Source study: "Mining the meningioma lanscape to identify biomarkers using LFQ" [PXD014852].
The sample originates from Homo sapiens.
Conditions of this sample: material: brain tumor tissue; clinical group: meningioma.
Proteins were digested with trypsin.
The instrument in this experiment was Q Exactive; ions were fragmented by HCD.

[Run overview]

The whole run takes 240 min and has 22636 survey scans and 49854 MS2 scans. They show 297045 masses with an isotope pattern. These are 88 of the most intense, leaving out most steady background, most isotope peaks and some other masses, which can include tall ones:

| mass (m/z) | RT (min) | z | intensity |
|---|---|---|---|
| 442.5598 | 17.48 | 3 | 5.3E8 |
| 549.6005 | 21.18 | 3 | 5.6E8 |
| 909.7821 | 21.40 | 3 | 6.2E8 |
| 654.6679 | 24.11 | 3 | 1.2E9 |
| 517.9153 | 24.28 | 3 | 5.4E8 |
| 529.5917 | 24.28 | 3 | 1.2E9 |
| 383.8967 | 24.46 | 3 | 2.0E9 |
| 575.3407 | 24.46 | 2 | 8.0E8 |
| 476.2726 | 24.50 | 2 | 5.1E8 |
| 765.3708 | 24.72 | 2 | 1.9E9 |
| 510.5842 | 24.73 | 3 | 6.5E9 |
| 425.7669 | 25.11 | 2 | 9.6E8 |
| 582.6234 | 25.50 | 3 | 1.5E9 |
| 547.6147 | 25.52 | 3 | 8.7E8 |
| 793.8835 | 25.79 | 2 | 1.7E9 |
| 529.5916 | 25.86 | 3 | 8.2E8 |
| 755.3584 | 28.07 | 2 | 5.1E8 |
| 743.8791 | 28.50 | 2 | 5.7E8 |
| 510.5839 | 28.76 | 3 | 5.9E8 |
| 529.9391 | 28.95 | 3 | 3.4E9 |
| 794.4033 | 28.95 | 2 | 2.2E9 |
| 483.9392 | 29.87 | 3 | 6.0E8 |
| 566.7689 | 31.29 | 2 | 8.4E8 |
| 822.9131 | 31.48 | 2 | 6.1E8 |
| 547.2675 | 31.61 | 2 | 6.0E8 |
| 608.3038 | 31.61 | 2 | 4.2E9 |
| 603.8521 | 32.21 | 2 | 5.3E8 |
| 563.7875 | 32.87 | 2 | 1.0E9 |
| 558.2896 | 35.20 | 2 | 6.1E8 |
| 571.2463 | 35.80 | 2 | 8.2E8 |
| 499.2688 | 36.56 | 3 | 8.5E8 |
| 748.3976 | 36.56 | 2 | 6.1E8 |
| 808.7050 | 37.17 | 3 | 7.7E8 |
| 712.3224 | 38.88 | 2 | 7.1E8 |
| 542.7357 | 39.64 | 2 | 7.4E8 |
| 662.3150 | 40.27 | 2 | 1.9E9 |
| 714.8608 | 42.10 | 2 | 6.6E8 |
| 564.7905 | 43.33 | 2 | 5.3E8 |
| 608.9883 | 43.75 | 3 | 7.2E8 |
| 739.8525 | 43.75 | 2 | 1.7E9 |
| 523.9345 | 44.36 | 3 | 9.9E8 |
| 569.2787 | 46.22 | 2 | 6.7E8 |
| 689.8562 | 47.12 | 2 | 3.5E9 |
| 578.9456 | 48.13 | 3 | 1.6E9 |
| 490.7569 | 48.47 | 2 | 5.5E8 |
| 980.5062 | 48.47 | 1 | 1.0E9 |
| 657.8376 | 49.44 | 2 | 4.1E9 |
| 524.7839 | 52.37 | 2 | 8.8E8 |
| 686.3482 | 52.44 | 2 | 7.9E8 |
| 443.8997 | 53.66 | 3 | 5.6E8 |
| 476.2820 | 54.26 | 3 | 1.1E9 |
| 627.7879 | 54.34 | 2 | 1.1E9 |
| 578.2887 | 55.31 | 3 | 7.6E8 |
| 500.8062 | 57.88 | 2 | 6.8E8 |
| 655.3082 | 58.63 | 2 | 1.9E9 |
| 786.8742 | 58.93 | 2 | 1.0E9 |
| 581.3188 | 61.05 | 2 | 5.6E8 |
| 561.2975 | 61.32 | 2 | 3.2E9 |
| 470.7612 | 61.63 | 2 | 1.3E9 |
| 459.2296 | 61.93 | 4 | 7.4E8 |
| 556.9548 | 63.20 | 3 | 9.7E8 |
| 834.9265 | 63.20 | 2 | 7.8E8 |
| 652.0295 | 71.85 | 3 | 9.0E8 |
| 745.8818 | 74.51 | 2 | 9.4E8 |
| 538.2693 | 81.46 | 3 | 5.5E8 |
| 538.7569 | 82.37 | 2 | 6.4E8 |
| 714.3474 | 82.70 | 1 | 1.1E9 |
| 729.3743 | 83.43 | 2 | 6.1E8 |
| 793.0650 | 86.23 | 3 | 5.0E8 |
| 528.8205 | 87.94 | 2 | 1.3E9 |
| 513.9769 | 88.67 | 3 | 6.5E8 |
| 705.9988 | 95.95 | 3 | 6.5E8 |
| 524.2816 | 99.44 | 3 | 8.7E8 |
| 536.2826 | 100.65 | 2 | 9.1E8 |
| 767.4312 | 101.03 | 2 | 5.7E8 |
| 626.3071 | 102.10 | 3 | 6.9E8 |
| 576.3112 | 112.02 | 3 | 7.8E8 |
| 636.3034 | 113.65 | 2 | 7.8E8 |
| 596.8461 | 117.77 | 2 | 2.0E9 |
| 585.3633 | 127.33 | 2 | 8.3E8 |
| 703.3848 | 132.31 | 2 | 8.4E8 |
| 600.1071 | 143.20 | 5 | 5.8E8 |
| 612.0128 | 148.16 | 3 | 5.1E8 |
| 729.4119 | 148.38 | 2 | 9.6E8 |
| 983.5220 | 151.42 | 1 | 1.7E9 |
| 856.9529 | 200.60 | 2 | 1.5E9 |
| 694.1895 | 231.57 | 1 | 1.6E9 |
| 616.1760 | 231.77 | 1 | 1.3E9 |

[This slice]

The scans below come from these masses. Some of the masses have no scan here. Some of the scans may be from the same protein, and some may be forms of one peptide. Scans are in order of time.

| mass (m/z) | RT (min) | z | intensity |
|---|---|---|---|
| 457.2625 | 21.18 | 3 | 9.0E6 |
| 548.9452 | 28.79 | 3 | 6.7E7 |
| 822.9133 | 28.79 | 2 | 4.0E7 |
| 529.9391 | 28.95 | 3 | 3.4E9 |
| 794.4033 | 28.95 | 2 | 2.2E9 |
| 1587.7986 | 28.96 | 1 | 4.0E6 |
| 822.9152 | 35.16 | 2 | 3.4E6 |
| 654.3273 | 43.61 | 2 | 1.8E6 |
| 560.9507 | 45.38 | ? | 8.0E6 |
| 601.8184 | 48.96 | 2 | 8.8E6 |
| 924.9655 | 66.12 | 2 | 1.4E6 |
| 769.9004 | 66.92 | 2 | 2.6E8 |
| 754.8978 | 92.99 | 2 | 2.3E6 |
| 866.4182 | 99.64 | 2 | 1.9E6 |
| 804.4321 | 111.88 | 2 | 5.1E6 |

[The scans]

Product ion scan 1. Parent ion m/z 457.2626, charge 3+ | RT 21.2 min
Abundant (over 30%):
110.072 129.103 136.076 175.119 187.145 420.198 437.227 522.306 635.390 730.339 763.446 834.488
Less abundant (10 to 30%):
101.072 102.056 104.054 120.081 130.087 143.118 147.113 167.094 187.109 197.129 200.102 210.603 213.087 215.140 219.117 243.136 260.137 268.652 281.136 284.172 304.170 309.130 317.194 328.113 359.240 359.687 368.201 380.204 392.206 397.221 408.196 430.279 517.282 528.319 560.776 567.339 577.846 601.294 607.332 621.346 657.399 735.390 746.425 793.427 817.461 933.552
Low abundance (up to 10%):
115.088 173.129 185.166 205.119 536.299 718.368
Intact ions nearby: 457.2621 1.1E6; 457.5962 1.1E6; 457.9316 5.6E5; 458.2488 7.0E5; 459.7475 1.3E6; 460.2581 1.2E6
Rank 1: KGGGHVAQIYAIR
Reliability: high
Source protein: Small ribosomal subunit protein uS9 (RPS16, P62249)
Interpreted peaks: 101.072: imm. Q, 110.072: imm. H, 136.076: imm. Y, 175.119: y1, 200.102: int AQ, 210.603: b5-NH3 2+, 219.117: b5 2+, 260.137: b6-NH3 2+, 268.652: b6 2+, 304.170: b7 2+, 309.130: int GGGH, 359.240: y3, 359.687: b8-NH3 2+, 368.201: b8 2+, 420.198: b5-NH3, 437.227: b5, 522.306: y4, 536.299: b6, 607.332: b7, 621.346: y12 2+, 635.390: y5, 718.368: b8-NH3, 735.390: b8, 746.425: y6-NH3, 763.446: y6, 817.461: y7-NH3, 834.488: y7, 933.552: y8

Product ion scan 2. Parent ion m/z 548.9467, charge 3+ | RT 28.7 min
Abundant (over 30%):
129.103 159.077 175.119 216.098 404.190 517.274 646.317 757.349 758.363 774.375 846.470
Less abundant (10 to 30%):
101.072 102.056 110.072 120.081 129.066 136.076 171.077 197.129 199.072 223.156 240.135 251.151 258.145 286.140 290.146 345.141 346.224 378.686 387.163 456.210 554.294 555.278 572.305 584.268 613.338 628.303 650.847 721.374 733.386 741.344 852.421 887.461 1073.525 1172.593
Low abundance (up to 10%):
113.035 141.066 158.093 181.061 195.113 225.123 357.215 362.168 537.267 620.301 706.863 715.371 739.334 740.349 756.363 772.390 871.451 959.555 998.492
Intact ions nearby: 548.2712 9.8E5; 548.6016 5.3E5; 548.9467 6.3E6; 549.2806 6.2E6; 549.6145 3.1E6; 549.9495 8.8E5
Rank 1: TNEKVE[Carbamidomethyl]LQELNDR
Reliability: fairly high
Source protein: Vimentin (VIM, P08670) (or a close relative)
Interpreted peaks: 101.072: imm. Q, 102.056: imm. E, 158.093: y1-NH3, 175.119: y1, 199.072: b2-NH3, 216.098: b2, 240.135: int EK-H2O, 258.145: int EK, 286.140: int VE[Carbamidomethyl], 290.146: y2, 345.141: b3, 357.215: int EKV, 378.686: y6-H2O 2+, 387.163: y3-NH3, 404.190: y3, 456.210: b4-NH3, 517.274: y4, 537.267: y8 2+, 554.294: b5-H2O, 555.278: b5-NH3, 572.305: b5, 628.303: y5-H2O, 646.317: y5, 650.847: y10 2+, 715.371: y11 2+, 741.344: b6-NH3, 756.363: y6-H2O, 757.349: y6-NH3, 758.363: b6, 772.390: y12 2+, 774.375: y6, 871.451: b7, 887.461: y7, 1073.525: y8, 1172.593: y9

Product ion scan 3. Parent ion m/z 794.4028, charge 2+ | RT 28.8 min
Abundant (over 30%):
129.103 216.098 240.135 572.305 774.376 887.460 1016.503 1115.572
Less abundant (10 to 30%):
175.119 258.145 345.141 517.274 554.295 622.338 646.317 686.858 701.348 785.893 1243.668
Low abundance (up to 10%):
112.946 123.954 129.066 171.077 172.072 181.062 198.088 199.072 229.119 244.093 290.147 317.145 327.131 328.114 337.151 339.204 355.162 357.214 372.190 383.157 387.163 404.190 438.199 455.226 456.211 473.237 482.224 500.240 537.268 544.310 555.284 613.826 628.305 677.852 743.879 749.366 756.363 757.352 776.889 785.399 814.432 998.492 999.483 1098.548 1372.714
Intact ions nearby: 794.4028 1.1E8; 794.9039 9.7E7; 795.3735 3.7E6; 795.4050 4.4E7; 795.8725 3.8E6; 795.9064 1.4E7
Compared with scan 2, the neutral mass is about 57.03 Da lighter. Recurring here: that scan's b5, y1, y2, y3, y4, y5, y6 and y7. Moved by the same mass, divided by the ion's charge: scan 2's b6 to 701.348, b7 to 814.432, y8 to 1016.503, y9 to 1115.572, y10 2+ to 622.338.
Rank 1: TNEKVELQELNDR
Reliability: high
Source protein: Vimentin (VIM, P08670) (or a close relative)
Interpreted peaks: 175.119: y1, 198.088: b2-H2O, 199.072: b2-NH3, 216.098: b2, 229.119: int VE, 240.135: int EK-H2O, 244.093: int NE, 258.145: int EK, 290.147: y2, 317.145: a3, 327.131: b3-H2O, 328.114: b3-NH3, 339.204: int EKV-H2O, 345.141: b3, 357.214: int EKV, 372.190: int NEK, 387.163: y3-NH3, 404.190: y3, 455.226: b4-H2O, 456.211: b4-NH3, 473.237: b4, 517.274: y4, 544.310: a5, 554.295: b5-H2O, 555.284: b5-NH3, 572.305: b5, 613.826: y10-NH3 2+, 622.338: y10 2+, 628.305: y5-H2O, 646.317: y5, 677.852: y11-H2O 2+, 686.858: y11 2+, 701.348: b6, 743.879: y12 2+, 756.363: y6-H2O, 757.352: y6-NH3, 774.376: y6, 785.399: parent-H2O 2+, 785.893: parent-NH3 2+, 814.432: b7, 887.460: y7, 998.492: y8-H2O, 999.483: y8-NH3, 1016.503: y8, 1098.548: y9-NH3, 1115.572: y9, 1243.668: y10, 1372.714: y11

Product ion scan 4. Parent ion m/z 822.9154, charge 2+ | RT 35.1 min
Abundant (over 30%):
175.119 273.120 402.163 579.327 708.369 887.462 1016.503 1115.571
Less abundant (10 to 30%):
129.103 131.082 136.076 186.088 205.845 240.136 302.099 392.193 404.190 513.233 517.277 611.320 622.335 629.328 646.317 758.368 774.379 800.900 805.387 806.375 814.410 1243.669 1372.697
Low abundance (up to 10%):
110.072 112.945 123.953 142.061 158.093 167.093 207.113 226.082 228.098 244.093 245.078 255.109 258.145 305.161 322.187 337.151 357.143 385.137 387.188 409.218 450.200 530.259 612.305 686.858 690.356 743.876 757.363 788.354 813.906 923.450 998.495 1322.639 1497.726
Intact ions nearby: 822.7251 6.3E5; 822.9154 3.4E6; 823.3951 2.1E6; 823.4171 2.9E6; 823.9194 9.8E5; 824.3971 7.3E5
The same neutral mass as scan 2, in a different charge state, but 6 min later. A modification may sit on another residue here, which would move the fragments between the two sites. Recurring here: scan 2's b6, y1, y3, y4, y5, y6 and y7.
Rank 1: [Carbamidomethyl]-TNEKVELQELNDR
Reliability: fairly high
Source protein: Vimentin (VIM, P08670) (or a close relative)
Interpreted peaks: 131.082: a1, 158.093: y1-NH3, 175.119: y1, 226.082: int NE-H2O, 240.136: int EK-H2O, 244.093: int NE, 255.109: b2-H2O, 258.145: int EK, 273.120: b2, 385.137: b3-NH3, 402.163: b3, 404.190: y3, 513.233: b4-NH3, 517.277: y4, 530.259: b4, 611.320: b5-H2O, 612.305: b5-NH3, 622.335: y10 2+, 629.328: b5, 646.317: y5, 686.858: y11 2+, 743.876: y12 2+, 758.368: b6, 774.379: y6, 813.906: parent-H2O 2+, 814.410: parent-NH3 2+, 887.462: y7, 998.495: y8-H2O, 1016.503: y8, 1115.571: y9, 1243.669: y10, 1372.697: y11

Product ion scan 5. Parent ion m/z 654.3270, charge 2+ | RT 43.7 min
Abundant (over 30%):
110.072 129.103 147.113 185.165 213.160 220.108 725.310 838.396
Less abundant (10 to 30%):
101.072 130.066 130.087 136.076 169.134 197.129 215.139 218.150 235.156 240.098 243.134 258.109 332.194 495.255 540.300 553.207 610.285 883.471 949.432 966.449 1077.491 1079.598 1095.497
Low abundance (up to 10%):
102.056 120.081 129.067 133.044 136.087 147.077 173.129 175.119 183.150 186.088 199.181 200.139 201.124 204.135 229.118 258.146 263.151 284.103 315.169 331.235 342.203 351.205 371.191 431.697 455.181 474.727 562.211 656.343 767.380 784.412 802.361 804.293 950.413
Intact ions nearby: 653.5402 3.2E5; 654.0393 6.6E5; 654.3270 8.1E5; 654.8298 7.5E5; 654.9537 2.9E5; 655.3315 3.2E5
Rank 1: VLEQLDDYNAK
Reliability: high
Source protein: Laminin subunit alpha-4 (LAMA4, Q16363)
Interpreted peaks: 101.072: imm. Q, 102.056: imm. E, 129.103: y1-H2O, 130.087: y1-NH3, 136.076: imm. Y, 147.113: y1, 185.165: a2, 186.088: int NA, 200.139: y2-H2O, 201.124: y2-NH3, 213.160: b2, 215.139: int LE-CO, 218.150: y2, 229.118: int LD, 240.098: int EQ-H2O, 243.134: int LE, 258.109: int EQ, 315.169: y3-NH3, 332.194: y3, 342.203: b3, 371.191: int LEQ, 474.727: y8-H2O 2+, 495.255: y4, 610.285: y5, 725.310: y6, 838.396: y7, 949.432: y8-NH3, 966.449: y8, 1077.491: y9-H2O, 1095.497: y9

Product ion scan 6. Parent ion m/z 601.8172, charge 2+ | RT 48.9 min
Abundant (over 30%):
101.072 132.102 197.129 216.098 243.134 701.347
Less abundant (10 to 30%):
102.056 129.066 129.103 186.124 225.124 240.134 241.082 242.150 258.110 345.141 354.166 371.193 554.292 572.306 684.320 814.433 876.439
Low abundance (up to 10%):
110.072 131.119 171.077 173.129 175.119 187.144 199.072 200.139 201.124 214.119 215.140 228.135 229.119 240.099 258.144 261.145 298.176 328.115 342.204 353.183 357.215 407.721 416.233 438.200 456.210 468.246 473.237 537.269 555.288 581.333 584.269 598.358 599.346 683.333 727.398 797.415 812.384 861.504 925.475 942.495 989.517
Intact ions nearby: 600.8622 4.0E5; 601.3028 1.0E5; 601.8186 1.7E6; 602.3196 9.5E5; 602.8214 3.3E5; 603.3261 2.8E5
Compared with scan 3, the neutral mass is about 385.17 Da lighter. Shared peaks include scan 3's b2, b3, b4, b5, b6 and b7. Moved by the same mass: scan 3's y4 to 132.102 (y1 here), y5 to 261.145 (y2 here).
Rank 1: TNEKVELQEL
Reliability: high
Source protein: Vimentin (VIM, P08670) (or a close relative)
Interpreted peaks: 101.072: imm. Q, 102.056: imm. E, 132.102: y1, 199.072: b2-NH3, 201.124: int VE-CO, 216.098: b2, 229.119: int VE, 240.099: int QE-H2O, 240.134: int EK-H2O, 242.150: int LQ, 243.134: y2-H2O, 258.110: int QE, 258.144: int EK, 261.145: y2, 328.115: b3-NH3, 342.204: int VEL, 345.141: b3, 357.215: int EKV, 371.193: y3-H2O, 407.721: b7 2+, 456.210: b4-NH3, 473.237: b4, 554.292: b5-H2O, 572.306: b5, 683.333: b6-H2O, 684.320: b6-NH3, 701.347: b6, 814.433: b7, 942.495: b8

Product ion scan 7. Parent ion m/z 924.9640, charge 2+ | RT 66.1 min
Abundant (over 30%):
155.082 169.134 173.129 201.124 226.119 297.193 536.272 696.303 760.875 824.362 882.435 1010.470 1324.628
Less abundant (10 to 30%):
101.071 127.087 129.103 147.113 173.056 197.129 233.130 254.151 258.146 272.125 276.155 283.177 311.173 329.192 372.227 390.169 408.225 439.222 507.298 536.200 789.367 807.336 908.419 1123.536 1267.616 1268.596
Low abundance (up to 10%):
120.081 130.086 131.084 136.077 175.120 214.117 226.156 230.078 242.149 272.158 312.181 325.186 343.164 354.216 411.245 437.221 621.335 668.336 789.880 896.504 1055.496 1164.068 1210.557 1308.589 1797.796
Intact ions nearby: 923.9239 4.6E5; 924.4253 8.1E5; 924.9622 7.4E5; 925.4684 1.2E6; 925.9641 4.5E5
Rank 1: TVAGPVGGSLSVQC[Carbamidomethyl]PYEK
Reliability: high
Source protein: CMRF35-like molecule 8 (CD300A, Q9UGN4)
Interpreted peaks: 101.071: imm. Q, 127.087: int GP-CO, 129.103: y1-H2O, 130.086: y1-NH3, 136.077: imm. Y, 147.113: y1, 155.082: int GP, 169.134: int PV-CO, 173.129: a2, 197.129: int PV, 201.124: b2, 214.117: int VGG, 226.119: int AGP, 254.151: b3-H2O, 258.146: y2-H2O, 272.158: b3, 276.155: y2, 311.173: b4-H2O, 325.186: int VAGP, 390.169: int PYE, 408.225: b5-H2O, 439.222: y3, 507.298: b6-H2O, 536.272: y4, 621.335: b8-H2O, 696.303: y5, 760.875: y14 2+, 807.336: y6-NH3, 824.362: y6, 1010.470: y8, 1123.536: y9, 1210.557: y10, 1267.616: y11, 1324.628: y12

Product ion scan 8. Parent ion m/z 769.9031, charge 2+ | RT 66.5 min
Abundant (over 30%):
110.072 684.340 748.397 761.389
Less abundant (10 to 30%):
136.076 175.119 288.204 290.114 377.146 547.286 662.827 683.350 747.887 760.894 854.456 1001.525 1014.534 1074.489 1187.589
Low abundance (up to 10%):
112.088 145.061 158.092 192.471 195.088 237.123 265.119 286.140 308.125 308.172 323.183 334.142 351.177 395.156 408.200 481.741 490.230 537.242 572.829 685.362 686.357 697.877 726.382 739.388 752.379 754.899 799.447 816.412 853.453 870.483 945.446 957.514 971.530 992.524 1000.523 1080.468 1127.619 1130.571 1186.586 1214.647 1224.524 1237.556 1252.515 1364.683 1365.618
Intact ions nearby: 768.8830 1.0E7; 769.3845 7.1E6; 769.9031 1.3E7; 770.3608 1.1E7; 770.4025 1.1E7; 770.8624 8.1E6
Rank 1: [Carbamyl]-TYSLGSALRPSTSR
Reliability: low
Source protein: Vimentin (VIM, P08670), if the peptide is right
Interpreted peaks: 112.088: imm. R-NH3, 136.076: imm. Y, 145.061: b1, 158.092: y1-NH3, 175.119: y1, 286.140: int PST, 290.114: b2-H2O, 308.125: b2, 377.146: b3-H2O, 395.156: b3, 490.230: b4-H2O, 547.286: y5, 572.829: y11 2+, 686.357: y6-NH3, 697.877: y13 2+, 760.894: parent-H2O 2+, 761.389: parent-NH3 2+, 799.447: y7-NH3, 870.483: y8-NH3, 957.514: y9-NH3, 992.524: b9, 1014.534: y10-NH3, 1127.619: y11-NH3, 1214.647: y12-NH3, 1364.683: b13

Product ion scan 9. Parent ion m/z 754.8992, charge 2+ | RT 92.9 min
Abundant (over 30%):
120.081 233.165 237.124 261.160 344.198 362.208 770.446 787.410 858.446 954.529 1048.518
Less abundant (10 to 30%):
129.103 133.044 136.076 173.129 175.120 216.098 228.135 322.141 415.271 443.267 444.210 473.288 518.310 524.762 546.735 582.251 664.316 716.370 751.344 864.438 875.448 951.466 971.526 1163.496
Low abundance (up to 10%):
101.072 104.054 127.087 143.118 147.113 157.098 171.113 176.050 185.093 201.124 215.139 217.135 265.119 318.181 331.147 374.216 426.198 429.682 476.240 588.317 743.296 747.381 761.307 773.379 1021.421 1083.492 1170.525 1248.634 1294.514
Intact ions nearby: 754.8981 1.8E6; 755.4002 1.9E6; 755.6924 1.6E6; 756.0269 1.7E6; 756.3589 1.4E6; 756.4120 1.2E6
Rank 1: FLTVPSLSSTAEEK
Reliability: high
Source protein: Laminin subunit alpha-4 (LAMA4, Q16363)
Interpreted peaks: 120.081: imm. F, 129.103: y1-H2O, 147.113: y1, 157.098: int PS-CO, 173.129: int TV-CO, 185.093: int PS, 201.124: int TV, 215.139: int LT, 233.165: a2, 261.160: b2, 344.198: b3-H2O, 362.208: b3, 443.267: b4-H2O, 476.240: y4, 524.762: y10 2+, 664.316: y6, 751.344: y7, 864.438: y8, 951.466: y9, 1048.518: y10, 1248.634: y12

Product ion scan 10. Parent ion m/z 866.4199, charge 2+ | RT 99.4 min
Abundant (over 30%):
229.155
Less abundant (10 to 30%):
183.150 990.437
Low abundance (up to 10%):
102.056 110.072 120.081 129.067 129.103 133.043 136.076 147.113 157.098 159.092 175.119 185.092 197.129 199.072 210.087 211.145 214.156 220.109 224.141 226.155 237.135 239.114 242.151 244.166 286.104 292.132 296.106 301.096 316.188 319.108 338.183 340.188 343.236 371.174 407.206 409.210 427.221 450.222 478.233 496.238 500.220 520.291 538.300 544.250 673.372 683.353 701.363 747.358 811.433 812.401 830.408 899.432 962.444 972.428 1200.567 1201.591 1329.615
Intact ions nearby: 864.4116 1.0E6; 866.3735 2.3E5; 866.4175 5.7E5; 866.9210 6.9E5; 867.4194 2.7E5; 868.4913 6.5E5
Rank 1: VHTSLYEC[Carbamidomethyl]PIESSPL
Reliability: high
Source protein: Laminin subunit alpha-4 (LAMA4, Q16363)
Interpreted peaks: 102.056: imm. E, 110.072: imm. H, 133.043: imm. C(cam), 136.076: imm. Y, 157.098: int SP-CO, 185.092: int SP, 211.145: y2-H2O, 229.155: y2, 237.135: b2, 239.114: int HT, 316.188: y3, 338.183: b3, 340.188: int PIE, 371.174: int C[Carbamidomethyl]PI, 407.206: b4-H2O, 427.221: int PIES, 500.220: int EC[Carbamidomethyl]PI, 520.291: b5-H2O, 538.300: b5, 544.250: b9 2+, 673.372: a6, 683.353: b6-H2O, 701.363: b6, 812.401: b7-H2O, 830.408: b7, 962.444: a8, 972.428: b8-H2O, 990.437: b8, 1200.567: b10, 1329.615: b11

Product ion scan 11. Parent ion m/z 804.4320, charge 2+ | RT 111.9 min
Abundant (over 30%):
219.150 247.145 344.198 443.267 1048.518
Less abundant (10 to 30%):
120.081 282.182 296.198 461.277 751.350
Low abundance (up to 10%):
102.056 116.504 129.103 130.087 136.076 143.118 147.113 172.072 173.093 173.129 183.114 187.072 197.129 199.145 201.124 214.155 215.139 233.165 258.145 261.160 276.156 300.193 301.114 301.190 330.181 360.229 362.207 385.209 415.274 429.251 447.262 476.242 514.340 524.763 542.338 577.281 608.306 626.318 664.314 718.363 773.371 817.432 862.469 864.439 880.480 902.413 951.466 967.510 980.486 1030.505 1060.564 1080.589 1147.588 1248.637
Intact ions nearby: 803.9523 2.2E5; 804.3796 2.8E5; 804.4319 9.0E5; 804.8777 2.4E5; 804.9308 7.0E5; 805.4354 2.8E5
Relative to scan 9, the neutral mass is about 99.07 Da heavier. The peaks in common include that scan's y1, y6, y7, y8, y9, y10, y10 2+ and y12. Moved by the same mass: scan 9's b2 to 360.229 (b3 here), b3 to 461.277 (b4 here).
Rank 1: VFLTVPSLSSTAEEK
Reliability: high
Source protein: Laminin subunit alpha-4 (LAMA4, Q16363)
Interpreted peaks: 102.056: imm. E, 120.081: imm. F, 129.103: y1-H2O, 130.087: y1-NH3, 147.113: y1, 173.093: int TA, 173.129: int TV-CO, 183.114: int TV-H2O, 197.129: int VP, 201.124: int TV, 215.139: int LT, 219.150: a2, 233.165: int FL-CO, 247.145: b2, 258.145: y2-H2O, 261.160: int FL, 276.156: y2, 344.198: int FLT-H2O, 360.229: b3, 362.207: int FLT, 385.209: int TVPS, 443.267: b4-H2O, 461.277: b4, 524.763: y10 2+, 542.338: b5-H2O, 577.281: y5, 664.314: y6, 751.350: y7, 864.439: y8, 951.466: y9, 1030.505: y10-H2O, 1048.518: y10, 1147.588: y11, 1248.637: y12

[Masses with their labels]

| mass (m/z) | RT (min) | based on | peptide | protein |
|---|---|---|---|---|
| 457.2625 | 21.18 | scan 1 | KGGGHVAQIYAIR | RPS16 |
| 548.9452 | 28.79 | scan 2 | TNEKVE[Carbamidomethyl]LQELNDR | VIM (or a close relative) |
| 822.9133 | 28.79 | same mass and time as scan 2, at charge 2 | TNEKVE[Carbamidomethyl]LQELNDR | VIM (or a close relative) |
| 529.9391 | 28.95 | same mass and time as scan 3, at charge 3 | TNEKVELQELNDR | VIM (or a close relative) |
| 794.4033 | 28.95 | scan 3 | TNEKVELQELNDR | VIM (or a close relative) |
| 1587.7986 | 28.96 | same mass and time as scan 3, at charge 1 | TNEKVELQELNDR | VIM (or a close relative) |
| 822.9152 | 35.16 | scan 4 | [Carbamidomethyl]-TNEKVELQELNDR | VIM (or a close relative) |
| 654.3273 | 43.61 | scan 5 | VLEQLDDYNAK | LAMA4 |
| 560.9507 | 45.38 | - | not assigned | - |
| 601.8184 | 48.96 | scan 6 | TNEKVELQEL | VIM (or a close relative) |
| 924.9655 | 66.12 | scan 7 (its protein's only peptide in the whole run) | TVAGPVGGSLSVQC[Carbamidomethyl]PYEK | CD300A (rests on one peptide) |
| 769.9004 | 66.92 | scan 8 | [Carbamyl]-TYSLGSALRPSTSR (only a guess) | VIM, if the peptide is right |
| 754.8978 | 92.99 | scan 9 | FLTVPSLSSTAEEK | LAMA4 |
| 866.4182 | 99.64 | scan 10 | VHTSLYEC[Carbamidomethyl]PIESSPL | LAMA4 |
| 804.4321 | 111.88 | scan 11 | VFLTVPSLSSTAEEK | LAMA4 |

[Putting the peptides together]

- Scans 2, 3, 4 and 6: 2 peptides of Vimentin (VIM, P08670). These scans cover residues 101-113 of its 466 residues. Each could also come from a close relative. Scan 8 may belong here too.
- Scans 5, 9, 10 and 11: 4 peptides of Laminin subunit alpha-4 (LAMA4, Q16363). These scans cover residues 474-484, 945-959 and 1395-1409 of its 1823 residues.